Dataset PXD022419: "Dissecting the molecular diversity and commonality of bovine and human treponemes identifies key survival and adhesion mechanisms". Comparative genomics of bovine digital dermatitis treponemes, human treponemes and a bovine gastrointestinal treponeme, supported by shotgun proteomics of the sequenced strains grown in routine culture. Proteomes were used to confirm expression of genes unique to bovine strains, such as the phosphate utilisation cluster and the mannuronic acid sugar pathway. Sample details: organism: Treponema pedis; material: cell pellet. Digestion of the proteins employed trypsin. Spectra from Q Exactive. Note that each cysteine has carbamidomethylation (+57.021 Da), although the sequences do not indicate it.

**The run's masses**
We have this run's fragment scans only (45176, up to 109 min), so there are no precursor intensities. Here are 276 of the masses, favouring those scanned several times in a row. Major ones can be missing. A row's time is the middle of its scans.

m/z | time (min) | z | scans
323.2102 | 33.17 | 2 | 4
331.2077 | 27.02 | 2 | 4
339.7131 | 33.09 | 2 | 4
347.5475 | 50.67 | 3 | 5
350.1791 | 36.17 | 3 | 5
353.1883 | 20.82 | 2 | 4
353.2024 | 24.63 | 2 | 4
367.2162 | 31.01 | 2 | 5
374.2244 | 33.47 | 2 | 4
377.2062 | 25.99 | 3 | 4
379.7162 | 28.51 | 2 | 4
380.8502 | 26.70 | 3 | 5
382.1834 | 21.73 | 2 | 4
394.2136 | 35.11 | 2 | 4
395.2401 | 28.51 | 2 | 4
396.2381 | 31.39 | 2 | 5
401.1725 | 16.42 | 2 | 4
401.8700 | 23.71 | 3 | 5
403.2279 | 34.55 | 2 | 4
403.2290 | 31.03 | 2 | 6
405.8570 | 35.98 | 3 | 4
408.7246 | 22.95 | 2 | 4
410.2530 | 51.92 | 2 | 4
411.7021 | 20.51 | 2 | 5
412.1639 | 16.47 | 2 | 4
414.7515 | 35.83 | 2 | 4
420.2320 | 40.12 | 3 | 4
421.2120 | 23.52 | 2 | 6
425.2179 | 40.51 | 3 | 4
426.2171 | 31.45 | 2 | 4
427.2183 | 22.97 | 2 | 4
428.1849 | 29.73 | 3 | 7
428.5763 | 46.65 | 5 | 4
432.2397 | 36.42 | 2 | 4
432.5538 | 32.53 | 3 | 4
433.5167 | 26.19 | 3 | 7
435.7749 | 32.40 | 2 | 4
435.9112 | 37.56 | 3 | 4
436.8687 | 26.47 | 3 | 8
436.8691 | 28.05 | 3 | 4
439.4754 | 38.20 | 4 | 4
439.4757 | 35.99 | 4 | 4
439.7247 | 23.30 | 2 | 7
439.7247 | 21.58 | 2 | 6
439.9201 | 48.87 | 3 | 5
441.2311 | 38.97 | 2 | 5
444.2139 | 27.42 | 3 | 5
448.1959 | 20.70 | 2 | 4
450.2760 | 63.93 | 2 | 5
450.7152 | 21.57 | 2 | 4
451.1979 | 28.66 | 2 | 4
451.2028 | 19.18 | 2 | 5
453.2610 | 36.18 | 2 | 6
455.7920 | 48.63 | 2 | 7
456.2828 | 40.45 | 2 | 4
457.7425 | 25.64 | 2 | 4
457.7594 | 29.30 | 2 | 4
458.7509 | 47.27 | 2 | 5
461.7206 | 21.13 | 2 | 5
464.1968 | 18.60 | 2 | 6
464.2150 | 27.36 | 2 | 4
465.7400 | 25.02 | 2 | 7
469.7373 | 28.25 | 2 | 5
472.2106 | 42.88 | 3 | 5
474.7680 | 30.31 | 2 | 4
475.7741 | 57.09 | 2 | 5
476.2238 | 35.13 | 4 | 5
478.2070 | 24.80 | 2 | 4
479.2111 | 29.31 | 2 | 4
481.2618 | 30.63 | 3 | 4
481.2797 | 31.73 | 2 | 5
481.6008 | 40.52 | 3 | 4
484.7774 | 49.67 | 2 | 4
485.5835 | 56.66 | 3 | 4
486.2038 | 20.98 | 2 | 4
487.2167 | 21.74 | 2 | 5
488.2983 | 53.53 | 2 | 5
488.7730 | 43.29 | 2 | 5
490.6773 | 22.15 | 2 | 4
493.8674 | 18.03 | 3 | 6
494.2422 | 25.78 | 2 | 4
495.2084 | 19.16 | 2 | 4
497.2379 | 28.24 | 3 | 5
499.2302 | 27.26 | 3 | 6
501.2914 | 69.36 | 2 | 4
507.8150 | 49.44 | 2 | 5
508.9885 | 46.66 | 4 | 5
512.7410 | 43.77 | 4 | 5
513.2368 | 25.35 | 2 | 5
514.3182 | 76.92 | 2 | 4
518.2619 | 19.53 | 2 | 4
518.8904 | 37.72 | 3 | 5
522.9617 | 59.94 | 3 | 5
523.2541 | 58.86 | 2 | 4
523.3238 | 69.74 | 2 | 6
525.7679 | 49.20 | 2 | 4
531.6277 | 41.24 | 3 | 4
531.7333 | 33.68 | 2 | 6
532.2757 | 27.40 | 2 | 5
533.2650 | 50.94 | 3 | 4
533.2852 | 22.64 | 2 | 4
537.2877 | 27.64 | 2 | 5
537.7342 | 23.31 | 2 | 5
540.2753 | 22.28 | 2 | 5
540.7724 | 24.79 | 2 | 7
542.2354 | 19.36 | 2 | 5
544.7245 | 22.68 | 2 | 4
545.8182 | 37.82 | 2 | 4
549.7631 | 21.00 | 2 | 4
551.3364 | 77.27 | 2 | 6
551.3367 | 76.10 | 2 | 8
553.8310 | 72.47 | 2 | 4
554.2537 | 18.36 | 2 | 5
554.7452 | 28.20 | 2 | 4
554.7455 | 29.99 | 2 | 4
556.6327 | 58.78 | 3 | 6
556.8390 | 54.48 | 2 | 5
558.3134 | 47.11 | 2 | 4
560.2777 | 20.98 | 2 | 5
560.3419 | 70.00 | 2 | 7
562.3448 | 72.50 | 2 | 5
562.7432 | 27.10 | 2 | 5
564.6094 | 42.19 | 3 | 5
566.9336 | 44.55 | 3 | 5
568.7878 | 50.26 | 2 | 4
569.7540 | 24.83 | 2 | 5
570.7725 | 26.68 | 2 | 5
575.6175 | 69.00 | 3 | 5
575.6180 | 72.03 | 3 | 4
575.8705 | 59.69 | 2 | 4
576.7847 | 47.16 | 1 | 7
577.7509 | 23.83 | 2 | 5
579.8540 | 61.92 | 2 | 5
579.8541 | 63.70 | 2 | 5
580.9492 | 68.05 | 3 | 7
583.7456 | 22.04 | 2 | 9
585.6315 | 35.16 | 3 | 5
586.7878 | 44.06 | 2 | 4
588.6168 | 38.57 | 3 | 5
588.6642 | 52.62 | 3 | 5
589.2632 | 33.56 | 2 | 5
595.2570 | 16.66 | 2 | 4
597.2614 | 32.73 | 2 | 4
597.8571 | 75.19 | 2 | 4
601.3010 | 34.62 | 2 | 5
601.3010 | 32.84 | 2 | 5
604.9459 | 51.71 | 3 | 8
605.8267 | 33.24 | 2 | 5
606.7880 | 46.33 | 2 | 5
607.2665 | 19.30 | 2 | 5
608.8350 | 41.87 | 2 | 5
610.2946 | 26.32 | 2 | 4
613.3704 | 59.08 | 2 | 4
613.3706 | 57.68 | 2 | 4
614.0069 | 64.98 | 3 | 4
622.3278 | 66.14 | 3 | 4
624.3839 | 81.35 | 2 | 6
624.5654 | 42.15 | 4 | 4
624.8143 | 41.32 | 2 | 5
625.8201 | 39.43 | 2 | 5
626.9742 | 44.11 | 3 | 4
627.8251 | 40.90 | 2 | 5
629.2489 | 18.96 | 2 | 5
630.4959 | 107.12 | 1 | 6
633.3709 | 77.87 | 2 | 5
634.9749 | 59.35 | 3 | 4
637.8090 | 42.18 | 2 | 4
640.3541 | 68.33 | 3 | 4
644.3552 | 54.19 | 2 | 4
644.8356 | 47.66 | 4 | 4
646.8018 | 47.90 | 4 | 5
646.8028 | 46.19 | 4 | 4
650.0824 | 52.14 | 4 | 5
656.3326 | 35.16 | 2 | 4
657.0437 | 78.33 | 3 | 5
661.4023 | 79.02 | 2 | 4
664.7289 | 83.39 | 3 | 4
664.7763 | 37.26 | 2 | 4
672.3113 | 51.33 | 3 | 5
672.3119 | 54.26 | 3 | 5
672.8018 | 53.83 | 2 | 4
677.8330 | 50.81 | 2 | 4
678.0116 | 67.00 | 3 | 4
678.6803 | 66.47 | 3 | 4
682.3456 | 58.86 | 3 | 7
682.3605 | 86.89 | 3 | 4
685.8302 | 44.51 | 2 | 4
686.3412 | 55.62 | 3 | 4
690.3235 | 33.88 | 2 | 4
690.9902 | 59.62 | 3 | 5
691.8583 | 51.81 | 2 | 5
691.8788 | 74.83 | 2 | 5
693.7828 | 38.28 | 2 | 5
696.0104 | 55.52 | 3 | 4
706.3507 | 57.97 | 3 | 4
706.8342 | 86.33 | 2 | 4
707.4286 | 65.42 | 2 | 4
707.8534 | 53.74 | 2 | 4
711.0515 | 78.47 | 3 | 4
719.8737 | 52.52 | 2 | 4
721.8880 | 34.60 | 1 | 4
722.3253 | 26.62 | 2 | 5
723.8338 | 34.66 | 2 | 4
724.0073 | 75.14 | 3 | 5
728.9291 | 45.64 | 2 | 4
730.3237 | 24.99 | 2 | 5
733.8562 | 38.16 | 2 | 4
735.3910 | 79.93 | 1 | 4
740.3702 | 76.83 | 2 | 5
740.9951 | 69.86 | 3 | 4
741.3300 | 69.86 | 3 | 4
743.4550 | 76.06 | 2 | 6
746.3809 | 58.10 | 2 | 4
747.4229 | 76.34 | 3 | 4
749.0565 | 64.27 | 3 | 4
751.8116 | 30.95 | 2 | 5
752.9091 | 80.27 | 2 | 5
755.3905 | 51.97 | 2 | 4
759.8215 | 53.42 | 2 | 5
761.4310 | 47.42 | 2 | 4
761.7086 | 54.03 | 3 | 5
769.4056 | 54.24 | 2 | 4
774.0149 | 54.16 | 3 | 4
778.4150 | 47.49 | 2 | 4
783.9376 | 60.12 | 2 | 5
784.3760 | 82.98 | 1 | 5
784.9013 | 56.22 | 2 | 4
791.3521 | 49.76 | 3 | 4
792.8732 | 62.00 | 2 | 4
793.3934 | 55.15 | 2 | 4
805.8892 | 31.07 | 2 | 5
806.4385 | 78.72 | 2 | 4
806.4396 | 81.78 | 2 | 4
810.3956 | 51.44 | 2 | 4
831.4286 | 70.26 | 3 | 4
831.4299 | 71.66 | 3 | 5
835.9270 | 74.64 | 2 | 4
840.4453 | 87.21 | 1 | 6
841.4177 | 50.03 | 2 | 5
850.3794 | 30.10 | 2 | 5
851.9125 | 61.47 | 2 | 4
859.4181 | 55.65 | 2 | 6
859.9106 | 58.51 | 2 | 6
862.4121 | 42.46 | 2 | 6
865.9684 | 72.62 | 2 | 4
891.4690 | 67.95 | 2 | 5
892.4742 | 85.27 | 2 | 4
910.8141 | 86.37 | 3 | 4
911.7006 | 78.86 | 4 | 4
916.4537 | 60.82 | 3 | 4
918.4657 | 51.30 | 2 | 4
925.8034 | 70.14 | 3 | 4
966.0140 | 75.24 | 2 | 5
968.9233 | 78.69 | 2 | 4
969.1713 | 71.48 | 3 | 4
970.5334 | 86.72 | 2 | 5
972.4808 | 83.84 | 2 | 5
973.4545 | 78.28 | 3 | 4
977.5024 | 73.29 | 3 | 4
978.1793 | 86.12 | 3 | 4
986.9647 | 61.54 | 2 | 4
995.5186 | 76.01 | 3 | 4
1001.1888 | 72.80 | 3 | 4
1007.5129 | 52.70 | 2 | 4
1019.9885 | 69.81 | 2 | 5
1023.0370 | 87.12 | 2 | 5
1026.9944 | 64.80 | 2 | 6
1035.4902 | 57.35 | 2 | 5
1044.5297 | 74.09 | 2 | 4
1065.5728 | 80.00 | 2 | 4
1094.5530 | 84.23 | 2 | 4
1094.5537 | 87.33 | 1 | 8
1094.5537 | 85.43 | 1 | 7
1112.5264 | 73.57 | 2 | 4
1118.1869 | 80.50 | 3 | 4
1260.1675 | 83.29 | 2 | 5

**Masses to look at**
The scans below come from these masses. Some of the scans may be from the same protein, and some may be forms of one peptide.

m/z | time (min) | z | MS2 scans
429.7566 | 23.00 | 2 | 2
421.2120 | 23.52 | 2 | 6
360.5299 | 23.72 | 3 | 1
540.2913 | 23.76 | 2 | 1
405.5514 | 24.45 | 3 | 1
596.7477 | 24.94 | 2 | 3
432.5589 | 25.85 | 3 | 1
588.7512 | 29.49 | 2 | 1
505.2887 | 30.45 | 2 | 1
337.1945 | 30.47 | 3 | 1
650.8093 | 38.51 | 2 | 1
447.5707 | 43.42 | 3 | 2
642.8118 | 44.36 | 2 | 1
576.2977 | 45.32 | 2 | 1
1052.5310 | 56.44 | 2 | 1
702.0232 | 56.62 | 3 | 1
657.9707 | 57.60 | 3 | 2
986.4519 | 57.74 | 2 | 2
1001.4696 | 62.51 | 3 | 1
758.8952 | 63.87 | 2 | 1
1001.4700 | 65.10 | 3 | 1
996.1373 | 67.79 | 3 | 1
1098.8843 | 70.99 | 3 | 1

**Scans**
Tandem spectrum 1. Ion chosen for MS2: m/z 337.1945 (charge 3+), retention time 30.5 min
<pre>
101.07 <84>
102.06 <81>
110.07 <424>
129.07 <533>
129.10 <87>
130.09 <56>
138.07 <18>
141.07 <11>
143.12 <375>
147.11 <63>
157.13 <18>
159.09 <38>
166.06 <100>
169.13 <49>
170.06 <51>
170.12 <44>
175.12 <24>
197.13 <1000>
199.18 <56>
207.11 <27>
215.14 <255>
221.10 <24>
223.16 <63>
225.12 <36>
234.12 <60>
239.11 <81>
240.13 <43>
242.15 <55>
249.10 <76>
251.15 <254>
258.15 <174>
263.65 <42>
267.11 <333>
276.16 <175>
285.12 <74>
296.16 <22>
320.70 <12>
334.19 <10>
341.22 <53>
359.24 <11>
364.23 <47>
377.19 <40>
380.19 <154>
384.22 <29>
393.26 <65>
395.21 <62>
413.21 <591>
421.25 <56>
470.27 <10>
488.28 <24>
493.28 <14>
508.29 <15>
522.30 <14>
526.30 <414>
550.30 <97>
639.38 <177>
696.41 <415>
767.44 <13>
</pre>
Top hit: EIAGLIHEK (99%)
Source protein: Small ribosomal subunit protein uS2 (rpsB, S5ZWA0, Treponema pedis)
Explained peaks:
- 147.11: y1 +K
- 276.16: y2 +E
- 413.21: y3 +H
- 207.11: y3++
- 526.30: y4 +I
- 263.65: y4++
- 639.38: y5 +L
- 696.41: y6 +G
- 767.44: y7 +A
- 384.22: y7++
- 129.10: y1-H2O
- 130.09: y1-NH3
- 258.15: y2-H2O
- 395.21: y3-H2O
- 508.29: y4-H2O
- 225.12: b2-H2O
- 296.16: b3-H2O
- 102.06: a1
- 215.14: a2
- 101.07: int. AG-CO
- 129.07: int. AG
- 223.16: int. IH-CO
- 239.11: int. HE-CO
- 242.15: int. IAG
- 249.10: int. HE-H2O
- 251.15: int. IH
- 267.11: int. HE
- 364.23: int. LIH
- 380.19: int. IHE
- 421.25: int. GLIH
- 493.28: int. LIHE
- 110.07: imm H

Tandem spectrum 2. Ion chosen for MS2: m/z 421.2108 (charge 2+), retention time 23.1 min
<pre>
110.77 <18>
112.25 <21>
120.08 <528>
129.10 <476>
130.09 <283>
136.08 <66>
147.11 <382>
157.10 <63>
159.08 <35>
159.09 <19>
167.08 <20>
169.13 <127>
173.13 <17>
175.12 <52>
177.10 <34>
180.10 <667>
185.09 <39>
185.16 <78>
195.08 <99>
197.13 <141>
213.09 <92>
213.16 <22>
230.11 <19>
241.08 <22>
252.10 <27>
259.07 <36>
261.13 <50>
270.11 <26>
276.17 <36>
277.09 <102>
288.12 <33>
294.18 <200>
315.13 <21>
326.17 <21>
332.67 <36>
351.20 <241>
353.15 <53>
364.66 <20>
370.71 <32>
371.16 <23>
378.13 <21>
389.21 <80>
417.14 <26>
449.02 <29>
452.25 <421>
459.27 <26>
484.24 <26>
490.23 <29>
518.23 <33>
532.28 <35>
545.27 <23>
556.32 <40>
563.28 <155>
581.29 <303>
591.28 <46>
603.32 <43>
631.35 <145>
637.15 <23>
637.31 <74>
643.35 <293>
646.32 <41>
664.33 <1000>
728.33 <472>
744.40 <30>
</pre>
Top hit: IM(ox)ETGFK (99%)
Source protein: Peptidase S9 prolyl oligopeptidase active sitedomain-containing protein (TPE_2272, S6A4T1, Treponema pedis)
Explained peaks:
- 147.11: y1 +K
- 294.18: y2 +F
- 351.20: y3 +G
- 452.25: y4 +T
- 581.29: y5 +E
- 728.33: y6 +M(ox)
- 364.66: y6++
- 261.13: b2 +IM(ox)
- 129.10: y1-H2O
- 130.09: y1-NH3
- 276.17: y2-H2O
- 563.28: y5-H2O
- 664.33: y6-CH4SO
- 332.67: y6-CH4SO++
- 197.13: b2-CH4SO
- 326.17: b3-CH4SO
- 484.24: b5-CH4SO
- 389.21: precursor-CH4SO++
- 270.11: int. ETG-H2O
- 288.12: int. ETG
- 378.13: int. M(ox)ET
- 120.08: imm F

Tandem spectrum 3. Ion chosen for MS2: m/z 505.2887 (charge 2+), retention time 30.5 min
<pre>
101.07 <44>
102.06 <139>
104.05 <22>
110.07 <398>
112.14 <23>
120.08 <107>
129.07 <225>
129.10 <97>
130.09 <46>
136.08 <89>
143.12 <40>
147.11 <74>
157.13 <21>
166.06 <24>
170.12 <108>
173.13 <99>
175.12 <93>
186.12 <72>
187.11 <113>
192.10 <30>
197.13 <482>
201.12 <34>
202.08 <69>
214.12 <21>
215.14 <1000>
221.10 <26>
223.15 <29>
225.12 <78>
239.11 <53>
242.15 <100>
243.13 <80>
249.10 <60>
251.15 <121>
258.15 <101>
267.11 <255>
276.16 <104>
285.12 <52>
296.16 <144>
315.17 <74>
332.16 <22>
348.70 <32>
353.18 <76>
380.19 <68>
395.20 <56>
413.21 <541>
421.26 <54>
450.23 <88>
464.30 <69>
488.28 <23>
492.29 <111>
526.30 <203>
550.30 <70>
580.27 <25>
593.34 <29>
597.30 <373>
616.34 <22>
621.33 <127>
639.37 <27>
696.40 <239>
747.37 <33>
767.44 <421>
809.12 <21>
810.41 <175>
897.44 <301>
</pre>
Same neutral mass as scan 1, at another charge and at about the same time. The peaks in common include scan 1's y1, y2, y3, y4, y5, y6 and y7.
Top hit: EIAGLIHEK (99%)
Source protein: Small ribosomal subunit protein uS2 (rpsB, S5ZWA0, Treponema pedis)
Explained peaks:
- 147.11: y1 +K
- 276.16: y2 +E
- 413.21: y3 +H
- 526.30: y4 +I
- 639.37: y5 +L
- 696.40: y6 +G
- 348.70: y6++
- 767.44: y7 +A
- 243.13: b2 +EI
- 129.10: y1-H2O
- 130.09: y1-NH3
- 258.15: y2-H2O
- 395.20: y3-H2O
- 225.12: b2-H2O
- 296.16: b3-H2O
- 353.18: b4-H2O
- 102.06: a1
- 215.14: a2
- 101.07: int. AG-CO
- 129.07: int. AG
- 223.15: int. IH-CO
- 239.11: int. HE-CO
- 242.15: int. IAG
- 249.10: int. HE-H2O
- 251.15: int. IH
- 267.11: int. HE
- 380.19: int. IHE
- 421.26: int. GLIH
- 110.07: imm H
Probable co-eluting peptide: ISNVFTSSR/2 at m/z 505.77, with y1 175.12, b2 201.12, b3 315.17, y4 450.23, y5 597.30, y7 810.41, y8 897.44

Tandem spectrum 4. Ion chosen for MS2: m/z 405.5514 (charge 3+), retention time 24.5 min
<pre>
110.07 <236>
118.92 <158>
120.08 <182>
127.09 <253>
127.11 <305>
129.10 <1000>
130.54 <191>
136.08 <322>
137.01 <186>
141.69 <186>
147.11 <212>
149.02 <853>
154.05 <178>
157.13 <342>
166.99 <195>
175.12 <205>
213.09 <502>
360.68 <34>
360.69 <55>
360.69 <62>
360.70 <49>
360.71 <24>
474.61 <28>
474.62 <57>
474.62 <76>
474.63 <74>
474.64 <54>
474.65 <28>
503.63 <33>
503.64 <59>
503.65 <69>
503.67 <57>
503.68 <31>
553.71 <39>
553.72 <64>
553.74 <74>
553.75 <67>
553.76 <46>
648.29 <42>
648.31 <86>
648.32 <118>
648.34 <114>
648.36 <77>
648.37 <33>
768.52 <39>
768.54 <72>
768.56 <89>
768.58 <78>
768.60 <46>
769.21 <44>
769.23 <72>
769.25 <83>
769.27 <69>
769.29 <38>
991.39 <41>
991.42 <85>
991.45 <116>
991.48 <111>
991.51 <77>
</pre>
Top hit: unassigned

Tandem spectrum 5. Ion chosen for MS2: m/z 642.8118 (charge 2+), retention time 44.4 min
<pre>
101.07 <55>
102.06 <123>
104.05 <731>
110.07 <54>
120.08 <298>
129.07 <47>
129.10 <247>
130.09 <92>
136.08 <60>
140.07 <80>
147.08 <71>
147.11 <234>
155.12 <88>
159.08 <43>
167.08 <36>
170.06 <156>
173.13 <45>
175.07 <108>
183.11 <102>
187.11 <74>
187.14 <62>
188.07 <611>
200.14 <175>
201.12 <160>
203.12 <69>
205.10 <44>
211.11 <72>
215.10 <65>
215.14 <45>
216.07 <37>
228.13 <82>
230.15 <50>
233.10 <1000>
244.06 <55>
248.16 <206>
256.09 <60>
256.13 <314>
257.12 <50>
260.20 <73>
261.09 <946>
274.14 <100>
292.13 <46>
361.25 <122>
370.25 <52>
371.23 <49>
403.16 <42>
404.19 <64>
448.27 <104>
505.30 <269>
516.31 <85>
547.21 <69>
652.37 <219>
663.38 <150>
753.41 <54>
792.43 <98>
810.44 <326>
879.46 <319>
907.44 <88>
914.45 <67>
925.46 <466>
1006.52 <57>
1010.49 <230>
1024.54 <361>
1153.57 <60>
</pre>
Top hit: MEVDGTFGSLTK (99%)
Source protein: Small ribosomal subunit protein uS2 (rpsB, S5ZWA0, Treponema pedis)
Explained peaks:
- 147.11: y1 +K
- 248.16: y2 +T
- 361.25: y3 +L
- 448.27: y4 +S
- 505.30: y5 +G
- 652.37: y6 +F
- 753.41: y7 +T
- 810.44: y8 +G
- 925.46: y9 +D
- 1024.54: y10 +V
- 1153.57: y11 +E
- 261.09: b2 +ME
- 129.10: y1-H2O
- 130.09: y1-NH3
- 230.15: y2-H2O
- 792.43: y8-H2O
- 907.44: y9-H2O
- 1006.52: y10-H2O
- 233.10: a2
- 159.08: int. GT
- 173.13: int. SL-CO
- 183.11: int. SL-H2O
- 187.11: int. VD-CO
- 187.14: int. LT-CO
- 201.12: int. SL
- 205.10: int. FG
- 215.10: int. VD
- 215.14: int. LT
- 292.13: int. FGS
- 102.06: imm E
- 104.05: imm M
- 120.08: imm F

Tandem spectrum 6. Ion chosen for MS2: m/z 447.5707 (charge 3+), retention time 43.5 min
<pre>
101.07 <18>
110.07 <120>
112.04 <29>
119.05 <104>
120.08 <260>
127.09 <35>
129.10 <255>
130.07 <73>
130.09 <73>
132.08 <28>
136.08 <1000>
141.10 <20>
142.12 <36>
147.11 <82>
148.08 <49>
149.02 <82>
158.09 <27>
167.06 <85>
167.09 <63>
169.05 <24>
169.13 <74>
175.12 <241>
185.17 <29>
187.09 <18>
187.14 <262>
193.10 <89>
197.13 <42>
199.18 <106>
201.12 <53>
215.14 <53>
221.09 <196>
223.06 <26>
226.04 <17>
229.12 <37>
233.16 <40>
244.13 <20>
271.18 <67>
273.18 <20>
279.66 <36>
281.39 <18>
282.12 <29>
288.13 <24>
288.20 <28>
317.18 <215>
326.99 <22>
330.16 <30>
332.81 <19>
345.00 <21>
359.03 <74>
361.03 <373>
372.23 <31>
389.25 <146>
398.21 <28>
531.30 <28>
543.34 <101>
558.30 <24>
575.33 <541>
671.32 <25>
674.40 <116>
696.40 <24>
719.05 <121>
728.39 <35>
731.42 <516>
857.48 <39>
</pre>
Top hit: not identified

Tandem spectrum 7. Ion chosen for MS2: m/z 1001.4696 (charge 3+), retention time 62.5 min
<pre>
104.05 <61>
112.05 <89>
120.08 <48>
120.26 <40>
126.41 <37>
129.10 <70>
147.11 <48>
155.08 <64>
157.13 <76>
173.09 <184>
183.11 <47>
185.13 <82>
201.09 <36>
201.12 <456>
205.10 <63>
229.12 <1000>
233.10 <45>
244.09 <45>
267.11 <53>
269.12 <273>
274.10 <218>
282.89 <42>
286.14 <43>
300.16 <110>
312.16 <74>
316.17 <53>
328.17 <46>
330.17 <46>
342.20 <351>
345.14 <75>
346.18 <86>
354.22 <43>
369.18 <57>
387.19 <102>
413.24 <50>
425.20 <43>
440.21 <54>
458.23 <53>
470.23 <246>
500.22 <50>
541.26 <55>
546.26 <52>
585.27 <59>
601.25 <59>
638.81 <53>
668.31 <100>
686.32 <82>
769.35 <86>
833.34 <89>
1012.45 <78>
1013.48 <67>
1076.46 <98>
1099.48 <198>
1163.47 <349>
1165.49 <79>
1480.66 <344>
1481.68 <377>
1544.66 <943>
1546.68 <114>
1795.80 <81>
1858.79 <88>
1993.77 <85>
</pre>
Top hit: IDIATGDLTMIAENPGNISGWM(ox)TDHEGK (90%)
Source protein: Peptidase S9 prolyl oligopeptidase active sitedomain-containing protein (TPE_2272, S6A4T1, Treponema pedis)
Explained peaks:
- 147.11: y1 +K
- 470.23: y4 +HEG
- 585.27: y5 +D
- 686.32: y6 +T
- 833.34: y7 +M(ox)
- 1076.46: y9 +GW
- 1163.47: y10 +S
- 1544.66: y14
- 1858.79: y17 +AEN
- 229.12: b2 +ID
- 342.20: b3 +I
- 413.24: b4 +A
- 129.10: y1-H2O
- 668.31: y6-H2O
- 769.35: y7-CH4SO
- 1012.45: y9-CH4SO
- 1099.48: y10-CH4SO
- 1013.48: b10-H2O
- 201.12: a2
- 155.08: int. PG
- 157.13: int. IA-CO
- 173.09: int. AT
- 185.13: int. IA
- 201.09: int. AE
- 205.10: int. TM-CO
- 233.10: int. TM
- 244.09: int. EN
- 267.11: int. HE
- 269.12: int. NPG
- 274.10: int. TGD
- 286.14: int. GDL
- 300.16: int. DIA
- 312.16: int. DLT-H2O
- 316.17: int. MIA
- 328.17: int. LTM-H2O
- 330.17: int. DLT
- 345.14: int. ATGD
- 346.18: int. LTM
- 387.19: int. TGDL
- 104.05: imm M

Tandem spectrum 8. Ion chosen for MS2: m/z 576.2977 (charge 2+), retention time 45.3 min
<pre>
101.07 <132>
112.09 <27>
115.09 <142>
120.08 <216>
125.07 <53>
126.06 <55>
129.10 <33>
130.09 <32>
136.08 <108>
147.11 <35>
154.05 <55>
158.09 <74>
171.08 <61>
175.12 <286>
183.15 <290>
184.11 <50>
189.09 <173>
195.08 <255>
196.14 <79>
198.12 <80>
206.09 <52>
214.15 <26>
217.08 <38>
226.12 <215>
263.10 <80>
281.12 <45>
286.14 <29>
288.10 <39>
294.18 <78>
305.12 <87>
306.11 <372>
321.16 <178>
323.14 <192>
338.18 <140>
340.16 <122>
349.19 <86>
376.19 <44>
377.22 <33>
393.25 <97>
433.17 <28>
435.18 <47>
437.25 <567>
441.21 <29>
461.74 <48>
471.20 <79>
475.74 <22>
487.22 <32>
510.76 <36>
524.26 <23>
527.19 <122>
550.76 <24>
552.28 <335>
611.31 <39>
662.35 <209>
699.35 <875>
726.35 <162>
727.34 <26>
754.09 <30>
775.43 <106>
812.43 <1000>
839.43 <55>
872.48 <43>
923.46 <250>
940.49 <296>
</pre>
Top hit: NPQIFDVYR (99%)
Source protein: Peptidase S9 prolyl oligopeptidase active sitedomain-containing protein (TPE_2272, S6A4T1, Treponema pedis)
Explained peaks:
- 175.12: y1 +R
- 338.18: y2 +Y
- 437.25: y3 +V
- 552.28: y4 +D
- 699.35: y5 +F
- 812.43: y6 +I
- 940.49: y7 +Q
- 340.16: b3 +NPQ
- 158.09: y1-NH3
- 321.16: y2-NH3
- 923.46: y7-NH3
- 461.74: y7-H2O++
- 510.76: y8-NH3++
- 195.08: b2-NH3
- 323.14: b3-NH3
- 184.11: a2
- 198.12: int. PQ-CO
- 226.12: int. PQ
- 263.10: int. FD
- 376.19: int. IFD
- 101.07: imm Q
- 112.09: imm R-NH3
- 120.08: imm F
- 136.08: imm Y

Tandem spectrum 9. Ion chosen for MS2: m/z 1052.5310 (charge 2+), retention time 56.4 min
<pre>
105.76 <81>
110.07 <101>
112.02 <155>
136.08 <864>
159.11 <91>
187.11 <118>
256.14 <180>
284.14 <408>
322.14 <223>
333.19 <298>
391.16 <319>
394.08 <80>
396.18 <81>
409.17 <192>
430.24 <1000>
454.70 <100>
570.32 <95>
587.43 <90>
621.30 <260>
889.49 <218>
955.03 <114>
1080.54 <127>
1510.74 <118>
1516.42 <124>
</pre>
Top hit: TGYSVSPDGTHIAFLQPWK (90%)
Source protein: Peptidase S9 prolyl oligopeptidase active sitedomain-containing protein (TPE_2272, S6A4T1, Treponema pedis)
Explained peaks:
- 333.19: y2 +WK
- 430.24: y3 +P
- 889.49: y7
- 570.32: y9++ +HI
- 322.14: b3 +TGY
- 409.17: b4 +S
- 391.16: b4-H2O
- 159.11: int. SV-CO
- 187.11: int. SV
- 256.14: int. PW-CO
- 284.14: int. PW
- 621.30: int. PDGTHI
- 110.07: imm H
- 136.08: imm Y

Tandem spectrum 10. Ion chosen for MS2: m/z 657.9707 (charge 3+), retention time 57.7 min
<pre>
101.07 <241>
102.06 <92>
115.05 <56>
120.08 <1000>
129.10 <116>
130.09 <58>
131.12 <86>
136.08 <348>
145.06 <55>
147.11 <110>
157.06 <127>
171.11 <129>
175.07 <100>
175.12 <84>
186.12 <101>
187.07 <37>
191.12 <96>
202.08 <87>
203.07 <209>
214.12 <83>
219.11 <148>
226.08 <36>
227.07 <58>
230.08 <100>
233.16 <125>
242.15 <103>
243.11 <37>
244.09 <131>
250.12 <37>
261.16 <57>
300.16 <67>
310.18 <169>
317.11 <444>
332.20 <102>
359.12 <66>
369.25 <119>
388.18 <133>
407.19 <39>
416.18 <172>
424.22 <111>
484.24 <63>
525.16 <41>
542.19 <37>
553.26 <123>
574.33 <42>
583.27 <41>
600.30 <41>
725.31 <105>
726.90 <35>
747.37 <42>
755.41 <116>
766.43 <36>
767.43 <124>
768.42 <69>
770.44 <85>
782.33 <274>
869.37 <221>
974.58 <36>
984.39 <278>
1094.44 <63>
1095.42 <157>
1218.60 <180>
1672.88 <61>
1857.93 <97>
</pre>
Top hit: SDNVIAFLQDSGGDENYK (99%)
Source protein: Peptidase S9 prolyl oligopeptidase active sitedomain-containing protein (TPE_2272, S6A4T1, Treponema pedis)
Explained peaks:
- 147.11: y1 +K
- 310.18: y2 +Y
- 424.22: y3 +N
- 553.26: y4 +E
- 725.31: y6 +GD
- 782.33: y7 +G
- 869.37: y8 +S
- 984.39: y9 +D
- 203.07: b2 +SD
- 317.11: b3 +N
- 416.18: b4 +V
- 600.30: b6 +IA
- 747.37: b7 +F
- 129.10: y1-H2O
- 130.09: y1-NH3
- 407.19: y3-NH3
- 1094.44: y10-H2O
- 1095.42: y10-NH3
- 583.27: b6-NH3
- 175.07: a2
- 388.18: a4
- 115.05: int. GG
- 145.06: int. SG
- 186.12: int. NV-CO
- 191.12: int. AF-CO
- 202.08: int. SGG
- 214.12: int. NV
- 219.11: int. AF
- 230.08: int. DN
- 233.16: int. FL-CO
- 242.15: int. LQ
- 244.09: int. QD
- 261.16: int. FL
- 332.20: int. IAF
- 359.12: int. DEN
- 101.07: imm Q
- 102.06: imm E
- 120.08: imm F
- 136.08: imm Y

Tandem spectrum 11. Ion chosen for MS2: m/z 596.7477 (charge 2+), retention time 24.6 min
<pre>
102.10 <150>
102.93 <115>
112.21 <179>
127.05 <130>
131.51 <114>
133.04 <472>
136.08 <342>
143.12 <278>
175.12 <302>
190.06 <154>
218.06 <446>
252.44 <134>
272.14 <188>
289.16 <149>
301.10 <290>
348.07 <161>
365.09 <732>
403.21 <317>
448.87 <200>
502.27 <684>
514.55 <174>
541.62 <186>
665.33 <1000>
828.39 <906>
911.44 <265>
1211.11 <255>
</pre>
Top hit: CGM(ox)YYVNNR (99%)
Source protein: Small ribosomal subunit protein uS2 (rpsB, S5ZWA0, Treponema pedis)
Explained peaks:
- 175.12: y1 +R
- 289.16: y2 +N
- 403.21: y3 +N
- 502.27: y4 +V
- 665.33: y5 +Y
- 828.39: y6 +Y
- 218.06: b2 +CG
- 365.09: b3 +M(ox)
- 272.14: y2-NH3
- 911.44: y7-CH4SO
- 301.10: b3-CH4SO
- 133.04: a1
- 190.06: a2
- 136.08: imm Y

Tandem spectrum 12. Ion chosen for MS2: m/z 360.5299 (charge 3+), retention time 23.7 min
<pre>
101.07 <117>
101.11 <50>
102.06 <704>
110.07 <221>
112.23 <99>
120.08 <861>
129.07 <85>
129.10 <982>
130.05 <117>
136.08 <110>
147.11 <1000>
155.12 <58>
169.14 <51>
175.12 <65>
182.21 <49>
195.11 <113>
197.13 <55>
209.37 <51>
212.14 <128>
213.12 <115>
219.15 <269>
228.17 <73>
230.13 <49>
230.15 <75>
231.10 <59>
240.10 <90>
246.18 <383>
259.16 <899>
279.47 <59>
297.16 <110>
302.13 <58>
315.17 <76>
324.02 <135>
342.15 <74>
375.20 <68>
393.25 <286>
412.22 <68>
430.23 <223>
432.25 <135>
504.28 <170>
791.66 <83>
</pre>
Top hit: KTEAEQFVK (99%)
Source protein: Peptidase S9 prolyl oligopeptidase active sitedomain-containing protein (TPE_2272, S6A4T1, Treponema pedis)
Explained peaks:
- 147.11: y1 +K
- 246.18: y2 +V
- 393.25: y3 +F
- 197.13: y3++
- 230.15: b2 +KT
- 430.23: b4 +EA
- 129.10: y1-H2O
- 228.17: y2-H2O
- 504.28: y4-NH3
- 212.14: b2-H2O
- 213.12: b2-NH3
- 412.22: b4-H2O
- 101.11: a1
- 231.10: int. TE
- 302.13: int. TEA
- 375.20: int. QFV
- 101.07: imm Q
- 102.06: imm E
- 120.08: imm F

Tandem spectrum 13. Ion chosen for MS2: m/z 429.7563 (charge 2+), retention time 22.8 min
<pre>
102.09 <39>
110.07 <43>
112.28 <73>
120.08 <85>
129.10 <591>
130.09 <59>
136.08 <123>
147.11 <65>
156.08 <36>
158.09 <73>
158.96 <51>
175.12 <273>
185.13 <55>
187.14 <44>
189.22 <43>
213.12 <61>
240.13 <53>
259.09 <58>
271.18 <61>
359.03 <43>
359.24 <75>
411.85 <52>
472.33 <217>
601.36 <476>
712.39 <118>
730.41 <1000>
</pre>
Top hit: KEEIAIR (99%)
Source protein: Small ribosomal subunit protein uS2 (rpsB, S5ZWA0, Treponema pedis)
Explained peaks:
- 175.12: y1 +R
- 359.24: y3 +AI
- 472.33: y4 +I
- 601.36: y5 +E
- 730.41: y6 +E
- 158.09: y1-NH3
- 271.18: y2-NH3
- 712.39: y6-H2O
- 240.13: b2-H2O
- 185.13: int. IA
- 259.09: int. EE

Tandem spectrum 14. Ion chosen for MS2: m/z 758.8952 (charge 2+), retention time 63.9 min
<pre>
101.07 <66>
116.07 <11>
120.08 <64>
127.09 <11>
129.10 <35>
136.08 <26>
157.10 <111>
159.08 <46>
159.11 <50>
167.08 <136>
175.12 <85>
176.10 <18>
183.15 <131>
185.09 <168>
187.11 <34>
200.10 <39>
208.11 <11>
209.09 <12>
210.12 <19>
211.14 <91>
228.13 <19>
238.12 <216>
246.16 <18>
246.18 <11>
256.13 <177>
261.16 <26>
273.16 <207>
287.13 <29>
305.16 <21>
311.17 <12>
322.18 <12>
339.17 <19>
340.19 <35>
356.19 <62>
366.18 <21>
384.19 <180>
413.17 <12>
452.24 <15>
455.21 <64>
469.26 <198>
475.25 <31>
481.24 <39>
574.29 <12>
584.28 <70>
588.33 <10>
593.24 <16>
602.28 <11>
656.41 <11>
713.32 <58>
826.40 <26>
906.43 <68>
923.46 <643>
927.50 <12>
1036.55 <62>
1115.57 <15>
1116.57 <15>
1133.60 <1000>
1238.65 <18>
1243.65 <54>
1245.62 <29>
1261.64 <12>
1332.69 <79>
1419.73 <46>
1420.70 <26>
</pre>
Top hit: PSAQPIPLEDFFR (99%)
Source protein: Peptidase S9 prolyl oligopeptidase active sitedomain-containing protein (TPE_2272, S6A4T1, Treponema pedis)
Explained peaks:
- 175.12: y1 +R
- 469.26: y3 +FF
- 584.28: y4 +D
- 713.32: y5 +E
- 826.40: y6 +L
- 923.46: y7 +P
- 1036.55: y8 +I
- 1133.60: y9 +P
- 1332.69: y11 +AQ
- 1419.73: y12 +S
- 185.09: b2 +PS
- 256.13: b3 +A
- 384.19: b4 +Q
- 481.24: b5 +P
- 305.16: y2-NH3
- 906.43: y7-NH3
- 1116.57: y9-NH3
- 1243.65: y10-H2O
- 167.08: b2-H2O
- 238.12: b3-H2O
- 366.18: b4-H2O
- 157.10: a2
- 228.13: a3
- 356.19: a4
- 159.08: int. SA
- 183.15: int. PI-CO
- 200.10: int. AQ
- 211.14: int. PI
- 287.13: int. SAQ
- 340.19: int. PLE
- 455.21: int. PLED
- 602.28: int. PLEDF
- 101.07: imm Q
- 120.08: imm F

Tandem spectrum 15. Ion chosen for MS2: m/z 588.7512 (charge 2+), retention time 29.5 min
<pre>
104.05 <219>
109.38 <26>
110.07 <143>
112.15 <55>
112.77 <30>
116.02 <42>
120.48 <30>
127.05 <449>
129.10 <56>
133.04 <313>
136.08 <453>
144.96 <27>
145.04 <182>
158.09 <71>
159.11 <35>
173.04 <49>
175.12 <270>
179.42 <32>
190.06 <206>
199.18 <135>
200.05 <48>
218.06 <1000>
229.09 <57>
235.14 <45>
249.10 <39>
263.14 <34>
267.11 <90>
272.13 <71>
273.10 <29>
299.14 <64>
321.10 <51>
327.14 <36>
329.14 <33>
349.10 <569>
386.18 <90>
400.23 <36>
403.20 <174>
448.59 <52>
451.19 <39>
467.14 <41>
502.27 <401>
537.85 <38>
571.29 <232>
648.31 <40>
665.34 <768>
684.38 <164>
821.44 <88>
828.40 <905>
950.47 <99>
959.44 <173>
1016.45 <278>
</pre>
Against scan 11, this peptide measures about 15.99 Da lighter. Recurring here: scan 11's b2, y1, y3, y4, y5 and y6. Moved by the same mass: that scan's b3 to 349.10.
Top hit: CGMYYVNNR (99%)
Source protein: Small ribosomal subunit protein uS2 (rpsB, S5ZWA0, Treponema pedis)
Explained peaks:
- 175.12: y1 +R
- 403.20: y3 +NN
- 502.27: y4 +V
- 665.34: y5 +Y
- 828.40: y6 +Y
- 959.44: y7 +M
- 1016.45: y8 +G
- 218.06: b2 +CG
- 349.10: b3 +M
- 158.09: y1-NH3
- 272.13: y2-NH3
- 386.18: y3-NH3
- 648.31: y5-NH3
- 200.05: b2-H2O
- 133.04: a1
- 190.06: a2
- 321.10: a3
- 229.09: int. NN
- 235.14: int. YV-CO
- 263.14: int. YV
- 299.14: int. YY-CO
- 327.14: int. YY
- 104.05: imm M
- 136.08: imm Y

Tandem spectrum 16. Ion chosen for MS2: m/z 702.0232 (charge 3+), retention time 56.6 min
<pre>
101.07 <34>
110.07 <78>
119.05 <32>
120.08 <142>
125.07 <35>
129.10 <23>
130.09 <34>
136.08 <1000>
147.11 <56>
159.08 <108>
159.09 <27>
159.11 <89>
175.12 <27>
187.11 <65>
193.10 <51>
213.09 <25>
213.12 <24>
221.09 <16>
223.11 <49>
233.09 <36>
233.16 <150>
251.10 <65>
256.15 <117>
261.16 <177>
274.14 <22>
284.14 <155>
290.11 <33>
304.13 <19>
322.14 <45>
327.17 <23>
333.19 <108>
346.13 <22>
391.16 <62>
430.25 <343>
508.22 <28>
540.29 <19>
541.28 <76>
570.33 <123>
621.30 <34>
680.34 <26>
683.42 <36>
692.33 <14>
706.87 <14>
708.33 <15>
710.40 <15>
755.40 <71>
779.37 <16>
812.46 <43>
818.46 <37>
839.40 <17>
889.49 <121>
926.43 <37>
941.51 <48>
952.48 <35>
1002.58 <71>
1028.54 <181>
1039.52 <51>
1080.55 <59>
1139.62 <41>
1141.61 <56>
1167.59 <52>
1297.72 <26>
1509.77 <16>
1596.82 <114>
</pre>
The same neutral mass as scan 9, in a different charge state and at about the same time. Recurring here: scan 9's b3, y2, y3 and y7.
Top hit: TGYSVSPDGTHIAFLQPWK (99%)
Source protein: Peptidase S9 prolyl oligopeptidase active sitedomain-containing protein (TPE_2272, S6A4T1, Treponema pedis)
Explained peaks:
- 147.11: y1 +K
- 333.19: y2 +W
- 430.25: y3 +P
- 818.46: y6 +FLQ
- 889.49: y7 +A
- 1002.58: y8 +I
- 1297.72: y11 +GTH
- 706.87: y12++ +D
- 755.40: y13++ +P
- 1596.82: y14 +S
- 159.08: b2 +TG
- 322.14: b3 +Y
- 692.33: b7
- 129.10: y1-H2O
- 130.09: y1-NH3
- 540.29: y4-H2O
- 541.28: y4-NH3
- 304.13: b3-H2O
- 391.16: b4-H2O
- 708.33: b14-H2O++
- 159.11: int. SV-CO
- 187.11: int. SV
- 193.10: int. GY-CO
- 213.09: int. PD
- 221.09: int. GY
- 223.11: int. YS-CO
- 233.09: int. YS-H2O
- 251.10: int. YS
- 256.15: int. PW-CO
- 274.14: int. SVS
- 284.14: int. PW
- 508.22: int. PDGTH
- 621.30: int. PDGTHI
- 101.07: imm Q
- 110.07: imm H
- 120.08: imm F
- 136.08: imm Y
- 159.09: imm W
Probable co-eluting peptide: LFISEELPNIAR/2 at m/z 701.39, with y1 175.12, b2 261.16, y5 570.33, y6 683.42, y7 812.46, y8 941.51, y9 1028.54

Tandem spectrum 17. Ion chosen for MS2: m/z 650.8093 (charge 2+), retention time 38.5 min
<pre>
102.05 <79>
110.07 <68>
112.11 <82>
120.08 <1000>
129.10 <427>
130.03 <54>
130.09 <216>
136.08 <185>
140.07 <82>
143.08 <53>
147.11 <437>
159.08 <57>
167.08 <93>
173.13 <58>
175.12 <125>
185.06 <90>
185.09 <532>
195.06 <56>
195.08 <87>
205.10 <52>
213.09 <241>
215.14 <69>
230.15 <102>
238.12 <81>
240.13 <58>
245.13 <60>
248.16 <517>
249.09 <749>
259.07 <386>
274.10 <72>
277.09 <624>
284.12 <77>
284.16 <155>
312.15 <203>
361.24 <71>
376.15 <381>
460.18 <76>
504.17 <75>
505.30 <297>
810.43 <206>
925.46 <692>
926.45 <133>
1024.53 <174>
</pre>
Relative to scan 5, the neutral mass is about 16.00 Da heavier. Recurring here: scan 5's y1, y2, y3, y5, y8, y9 and y10. Shifted by that mass: scan 5's b2 to 277.09.
Top hit: M(ox)EVDGTFGSLTK (99%)
Source protein: Small ribosomal subunit protein uS2 (rpsB, S5ZWA0, Treponema pedis)
Explained peaks:
- 147.11: y1 +K
- 248.16: y2 +T
- 361.24: y3 +L
- 505.30: y5 +GS
- 810.43: y8 +GTF
- 925.46: y9 +D
- 1024.53: y10 +V
- 277.09: b2 +M(ox)E
- 376.15: b3 +V
- 129.10: y1-H2O
- 130.09: y1-NH3
- 230.15: y2-H2O
- 213.09: b2-CH4SO
- 259.07: b2-H2O
- 312.15: b3-CH4SO
- 249.09: a2
- 159.08: int. GT
- 205.10: int. FG
- 215.14: int. LT
- 274.10: int. DGT
- 102.05: imm E
- 120.08: imm F

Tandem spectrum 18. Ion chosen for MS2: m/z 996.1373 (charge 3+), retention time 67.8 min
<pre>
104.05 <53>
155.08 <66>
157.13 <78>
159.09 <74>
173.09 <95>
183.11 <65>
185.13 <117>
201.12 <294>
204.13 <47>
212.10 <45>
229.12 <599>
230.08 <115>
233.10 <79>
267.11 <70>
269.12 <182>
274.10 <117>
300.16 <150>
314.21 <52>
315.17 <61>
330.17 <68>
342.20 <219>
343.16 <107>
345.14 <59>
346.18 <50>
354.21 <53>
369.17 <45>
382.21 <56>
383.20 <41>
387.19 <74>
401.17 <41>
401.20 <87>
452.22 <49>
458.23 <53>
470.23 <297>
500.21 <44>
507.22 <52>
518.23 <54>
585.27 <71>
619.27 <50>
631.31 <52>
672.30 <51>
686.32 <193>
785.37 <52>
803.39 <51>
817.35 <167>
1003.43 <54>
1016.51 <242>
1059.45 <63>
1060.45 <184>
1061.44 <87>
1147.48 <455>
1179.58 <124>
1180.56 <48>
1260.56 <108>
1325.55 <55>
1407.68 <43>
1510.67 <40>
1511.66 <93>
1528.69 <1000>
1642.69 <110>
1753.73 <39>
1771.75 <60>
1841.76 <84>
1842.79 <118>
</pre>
Against scan 7, the neutral mass is about 16.00 Da lighter. Recurring here: that scan's b2, b3, y4, y5 and y6. Moved by the same mass: that scan's y7 to 817.35, y9 to 1060.45, y10 to 1147.48, y14 to 1528.69, y17 to 1842.79.
Top hit: IDIATGDLTMIAENPGNISGWMTDHEGK (99%)
Source protein: Peptidase S9 prolyl oligopeptidase active sitedomain-containing protein (TPE_2272, S6A4T1, Treponema pedis)
Explained peaks:
- 204.13: y2 +GK
- 470.23: y4 +HE
- 585.27: y5 +D
- 686.32: y6 +T
- 817.35: y7 +M
- 1003.43: y8 +W
- 1060.45: y9 +G
- 1147.48: y10 +S
- 1260.56: y11 +I
- 1528.69: y14 +PGN
- 1771.75: y16 +EN
- 1842.79: y17 +A
- 229.12: b2 +ID
- 342.20: b3 +I
- 315.17: y3-H2O
- 452.22: y4-H2O
- 1510.67: y14-H2O
- 1511.66: y14-NH3
- 1753.73: y16-H2O
- 201.12: a2
- 314.21: a3
- 155.08: int. PG
- 157.13: int. IA-CO
- 173.09: int. AT
- 185.13: int. IA
- 212.10: int. NP
- 233.10: int. TM
- 267.11: int. HE
- 269.12: int. NPG
- 274.10: int. TGD
- 300.16: int. DIA
- 330.17: int. DLT
- 345.14: int. ATGD
- 346.18: int. LTM
- 382.21: int. PGNI
- 387.19: int. TGDL
- 401.20: int. DIAT
- 104.05: imm M
- 159.09: imm W
Probable co-eluting peptide: NDLGWDIYPEGLIECAK/2 at m/z 996.97, with b2 230.08, b3 343.16, y4 507.22, y9 1016.51, y12 1407.68

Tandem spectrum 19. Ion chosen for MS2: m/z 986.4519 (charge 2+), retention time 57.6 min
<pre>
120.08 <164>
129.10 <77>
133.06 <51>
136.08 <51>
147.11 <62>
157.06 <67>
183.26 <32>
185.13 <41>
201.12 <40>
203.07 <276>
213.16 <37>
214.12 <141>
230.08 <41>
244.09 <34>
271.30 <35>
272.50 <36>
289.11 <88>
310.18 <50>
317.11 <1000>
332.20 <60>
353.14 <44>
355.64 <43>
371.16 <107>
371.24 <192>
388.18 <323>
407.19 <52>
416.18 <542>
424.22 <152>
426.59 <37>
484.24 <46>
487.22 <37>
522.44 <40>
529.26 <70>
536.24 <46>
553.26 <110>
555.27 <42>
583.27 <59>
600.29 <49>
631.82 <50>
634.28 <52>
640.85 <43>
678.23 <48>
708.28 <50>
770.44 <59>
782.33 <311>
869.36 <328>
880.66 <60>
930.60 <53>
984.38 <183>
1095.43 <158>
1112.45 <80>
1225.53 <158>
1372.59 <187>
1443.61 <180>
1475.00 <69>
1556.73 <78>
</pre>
Same neutral mass as scan 10, in a different charge state and at about the same time. Recurring here: that scan's b6, y1, y2, y3, y4, y7, y8 and y9.
Top hit: SDNVIAFLQDSGGDENYK (99%)
Source protein: Peptidase S9 prolyl oligopeptidase active sitedomain-containing protein (TPE_2272, S6A4T1, Treponema pedis)
Explained peaks:
- 147.11: y1 +K
- 310.18: y2 +Y
- 424.22: y3 +N
- 553.26: y4 +E
- 782.33: y7 +GGD
- 869.36: y8 +S
- 984.38: y9 +D
- 1112.45: y10 +Q
- 1225.53: y11 +L
- 1372.59: y12 +F
- 1443.61: y13 +A
- 1556.73: y14 +I
- 203.07: b2 +SD
- 317.11: b3 +N
- 416.18: b4 +V
- 529.26: b5 +I
- 600.29: b6 +A
- 129.10: y1-H2O
- 407.19: y3-NH3
- 536.24: y4-NH3
- 708.28: y6-NH3
- 1095.43: y10-NH3
- 583.27: b6-NH3
- 289.11: a3
- 388.18: a4
- 185.13: int. IA
- 213.16: int. VI
- 214.12: int. NV
- 230.08: int. DN
- 244.09: int. QD
- 332.20: int. IAF
- 120.08: imm F
- 136.08: imm Y

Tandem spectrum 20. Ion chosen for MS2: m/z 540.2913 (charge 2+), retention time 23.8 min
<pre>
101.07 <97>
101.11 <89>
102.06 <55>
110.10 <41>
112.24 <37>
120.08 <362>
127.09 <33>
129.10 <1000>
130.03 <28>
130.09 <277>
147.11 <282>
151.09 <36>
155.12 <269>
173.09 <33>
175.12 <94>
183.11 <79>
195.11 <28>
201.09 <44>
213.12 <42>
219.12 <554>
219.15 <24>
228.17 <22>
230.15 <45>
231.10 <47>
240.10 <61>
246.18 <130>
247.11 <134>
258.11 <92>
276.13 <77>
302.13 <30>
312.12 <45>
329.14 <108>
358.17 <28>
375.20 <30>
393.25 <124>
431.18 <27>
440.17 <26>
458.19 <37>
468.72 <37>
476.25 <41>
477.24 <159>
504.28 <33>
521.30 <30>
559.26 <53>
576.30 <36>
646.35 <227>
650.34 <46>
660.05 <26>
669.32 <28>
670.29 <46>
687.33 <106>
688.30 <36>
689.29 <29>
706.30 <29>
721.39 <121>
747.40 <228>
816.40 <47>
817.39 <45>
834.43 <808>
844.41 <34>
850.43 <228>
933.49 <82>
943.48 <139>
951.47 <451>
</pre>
The same neutral mass as scan 12, at another charge and at about the same time. The peaks in common include scan 12's b2, y1, y2 and y3.
Top hit: KTEAEQFVK (99%)
Source protein: Peptidase S9 prolyl oligopeptidase active sitedomain-containing protein (TPE_2272, S6A4T1, Treponema pedis)
Explained peaks:
- 147.11: y1 +K
- 246.18: y2 +V
- 393.25: y3 +F
- 521.30: y4 +Q
- 650.34: y5 +E
- 721.39: y6 +A
- 850.43: y7 +E
- 951.47: y8 +T
- 476.25: y8++
- 230.15: b2 +KT
- 687.33: b6
- 933.49: b8 +FV
- 129.10: y1-H2O
- 130.09: y1-NH3
- 228.17: y2-H2O
- 504.28: y4-NH3
- 213.12: b2-NH3
- 669.32: b6-H2O
- 670.29: b6-NH3
- 816.40: b7-H2O
- 101.11: a1
- 302.13: int. TEA
- 329.14: int. AEQ
- 375.20: int. QFV
- 431.18: int. TEAE
- 458.19: int. EAEQ
- 101.07: imm Q
- 102.06: imm E
- 120.08: imm F

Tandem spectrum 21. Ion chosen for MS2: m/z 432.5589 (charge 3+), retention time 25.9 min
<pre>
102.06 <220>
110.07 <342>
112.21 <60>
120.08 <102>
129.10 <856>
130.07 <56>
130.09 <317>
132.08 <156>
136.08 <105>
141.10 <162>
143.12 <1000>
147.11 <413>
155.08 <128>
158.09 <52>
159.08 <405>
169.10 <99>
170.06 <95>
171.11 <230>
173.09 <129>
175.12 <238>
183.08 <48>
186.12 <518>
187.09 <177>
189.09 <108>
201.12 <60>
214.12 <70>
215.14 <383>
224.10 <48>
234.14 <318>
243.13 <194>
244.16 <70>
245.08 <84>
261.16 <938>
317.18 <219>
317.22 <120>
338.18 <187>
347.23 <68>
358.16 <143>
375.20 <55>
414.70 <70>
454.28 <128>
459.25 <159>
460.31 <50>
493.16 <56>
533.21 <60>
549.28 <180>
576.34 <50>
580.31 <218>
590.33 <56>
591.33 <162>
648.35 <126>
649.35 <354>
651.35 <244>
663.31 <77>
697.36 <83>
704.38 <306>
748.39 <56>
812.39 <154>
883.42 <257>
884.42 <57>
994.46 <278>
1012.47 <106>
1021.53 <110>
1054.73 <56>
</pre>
Top hit: AVIEADNEHGLK (99%)
Source protein: Small ribosomal subunit protein uS2 (rpsB, S5ZWA0, Treponema pedis)
Explained peaks:
- 147.11: y1 +K
- 317.22: y3 +GL
- 454.28: y4 +H
- 697.36: y6 +NE
- 812.39: y7 +D
- 883.42: y8 +A
- 1012.47: y9 +E
- 171.11: b2 +AV
- 129.10: y1-H2O
- 130.09: y1-NH3
- 994.46: y9-H2O
- 143.12: a2
- 102.06: imm E
- 110.07: imm H

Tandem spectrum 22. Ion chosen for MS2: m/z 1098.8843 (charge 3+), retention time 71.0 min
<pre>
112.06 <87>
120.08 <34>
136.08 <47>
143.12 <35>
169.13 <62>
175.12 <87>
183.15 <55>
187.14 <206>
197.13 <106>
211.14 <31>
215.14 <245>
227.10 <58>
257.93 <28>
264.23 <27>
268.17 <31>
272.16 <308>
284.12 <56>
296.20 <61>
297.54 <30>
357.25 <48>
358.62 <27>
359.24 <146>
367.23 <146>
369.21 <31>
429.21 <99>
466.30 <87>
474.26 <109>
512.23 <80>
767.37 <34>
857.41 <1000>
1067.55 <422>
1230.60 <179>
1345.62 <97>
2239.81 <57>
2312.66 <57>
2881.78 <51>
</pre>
Top hit: TLGIPVVAVVDTNCNPEGIDYPIPGNDDAIR (90%)
Source protein: Small ribosomal subunit protein uS2 (rpsB, S5ZWA0, Treponema pedis)
Explained peaks:
- 175.12: y1 +R
- 359.24: y3 +AI
- 474.26: y4 +D
- 857.41: y8
- 429.21: y8++
- 1067.55: y10 +PI
- 1230.60: y11 +Y
- 1345.62: y12 +D
- 215.14: b2 +TL
- 272.16: b3 +G
- 197.13: b2-H2O
- 367.23: b4-H2O
- 187.14: a2
- 183.15: int. IP-CO
- 211.14: int. IP
- 227.10: int. PE
- 268.17: int. GIP
- 284.12: int. PEG
- 296.20: int. PVV
- 466.30: int. PVVAV
- 512.23: int. PEGID
- 136.08: imm Y

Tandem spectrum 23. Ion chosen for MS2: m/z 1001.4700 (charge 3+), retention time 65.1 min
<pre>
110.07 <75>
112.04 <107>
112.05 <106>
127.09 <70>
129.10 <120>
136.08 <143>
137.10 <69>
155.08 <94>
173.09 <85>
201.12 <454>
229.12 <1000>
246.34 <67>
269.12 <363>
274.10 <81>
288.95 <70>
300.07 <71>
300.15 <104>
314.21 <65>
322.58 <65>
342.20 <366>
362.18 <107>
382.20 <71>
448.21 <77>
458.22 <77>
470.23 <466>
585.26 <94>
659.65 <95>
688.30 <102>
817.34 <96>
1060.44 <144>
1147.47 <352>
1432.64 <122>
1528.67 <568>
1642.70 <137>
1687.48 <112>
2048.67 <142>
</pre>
The same precursor as scan 7, but 3 min later. A modification may sit on another residue here, which would move the fragments between the two sites. The peaks in common include scan 7's b2, b3, y4 and y5.
Top hit: IDIATGDLTM(ox)IAENPGNISGWMTDHEGK (90%)
Source protein: Peptidase S9 prolyl oligopeptidase active sitedomain-containing protein (TPE_2272, S6A4T1, Treponema pedis)
Explained peaks:
- 470.23: y4
- 585.26: y5 +D
- 817.34: y7 +MT
- 1060.44: y9 +GW
- 1147.47: y10 +S
- 1528.67: y14
- 1642.70: y15 +N
- 229.12: b2 +ID
- 342.20: b3 +I
- 129.10: y1-H2O
- 201.12: a2
- 314.21: a3
- 155.08: int. PG
- 173.09: int. AT
- 269.12: int. NPG
- 274.10: int. TGD
- 300.15: int. DIA
- 382.20: int. PGNI
- 110.07: imm H

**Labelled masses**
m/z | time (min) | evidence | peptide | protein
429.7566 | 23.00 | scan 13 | KEEIAIR | rpsB
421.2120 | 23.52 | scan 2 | IM(ox)ETGFK | Peptidase S9 prolyl oligopeptidase active sitedomain-containing protein (S6A4T1)
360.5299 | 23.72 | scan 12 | KTEAEQFVK | Peptidase S9 prolyl oligopeptidase active sitedomain-containing protein (S6A4T1)
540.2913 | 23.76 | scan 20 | KTEAEQFVK | Peptidase S9 prolyl oligopeptidase active sitedomain-containing protein (S6A4T1)
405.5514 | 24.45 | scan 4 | unassigned | -
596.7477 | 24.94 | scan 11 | CGM(ox)YYVNNR | rpsB
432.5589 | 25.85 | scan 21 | AVIEADNEHGLK | rpsB
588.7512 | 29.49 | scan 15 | CGMYYVNNR | rpsB
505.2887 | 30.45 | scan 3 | EIAGLIHEK | rpsB
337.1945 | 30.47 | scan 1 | EIAGLIHEK | rpsB
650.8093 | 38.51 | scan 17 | M(ox)EVDGTFGSLTK | rpsB
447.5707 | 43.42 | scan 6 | unassigned | -
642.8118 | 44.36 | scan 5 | MEVDGTFGSLTK | rpsB
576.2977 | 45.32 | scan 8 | NPQIFDVYR | Peptidase S9 prolyl oligopeptidase active sitedomain-containing protein (S6A4T1)
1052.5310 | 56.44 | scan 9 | TGYSVSPDGTHIAFLQPWK | Peptidase S9 prolyl oligopeptidase active sitedomain-containing protein (S6A4T1)
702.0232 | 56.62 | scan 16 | TGYSVSPDGTHIAFLQPWK | Peptidase S9 prolyl oligopeptidase active sitedomain-containing protein (S6A4T1)
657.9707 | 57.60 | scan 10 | SDNVIAFLQDSGGDENYK | Peptidase S9 prolyl oligopeptidase active sitedomain-containing protein (S6A4T1)
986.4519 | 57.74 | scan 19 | SDNVIAFLQDSGGDENYK | Peptidase S9 prolyl oligopeptidase active sitedomain-containing protein (S6A4T1)
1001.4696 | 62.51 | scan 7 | IDIATGDLTMIAENPGNISGWM(ox)TDHEGK | Peptidase S9 prolyl oligopeptidase active sitedomain-containing protein (S6A4T1)
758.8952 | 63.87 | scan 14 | PSAQPIPLEDFFR | Peptidase S9 prolyl oligopeptidase active sitedomain-containing protein (S6A4T1)
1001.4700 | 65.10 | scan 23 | IDIATGDLTM(ox)IAENPGNISGWMTDHEGK | Peptidase S9 prolyl oligopeptidase active sitedomain-containing protein (S6A4T1)
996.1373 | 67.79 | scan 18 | IDIATGDLTMIAENPGNISGWMTDHEGK | Peptidase S9 prolyl oligopeptidase active sitedomain-containing protein (S6A4T1)
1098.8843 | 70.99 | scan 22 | TLGIPVVAVVDTNCNPEGIDYPIPGNDDAIR | rpsB

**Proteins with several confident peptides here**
- Scans 1, 3, 5, 11, 13, 15, 17, 21 and 22: 6 peptides of Small ribosomal subunit protein uS2 (rpsB, S5ZWA0, Treponema pedis). These scans cover residues 87-95, 120-131, 133-141, 168-174, 178-208 and 220-231 of its 291 residues.
- Scans 2, 7, 8, 9, 10, 12, 14, 16, 18, 19, 20 and 23: 7 peptides of Peptidase S9 prolyl oligopeptidase active sitedomain-containing protein (TPE_2272, S6A4T1, Treponema pedis). These scans cover residues 29-41, 46-64, 97-114, 157-193 and 211-226 of its 634 residues.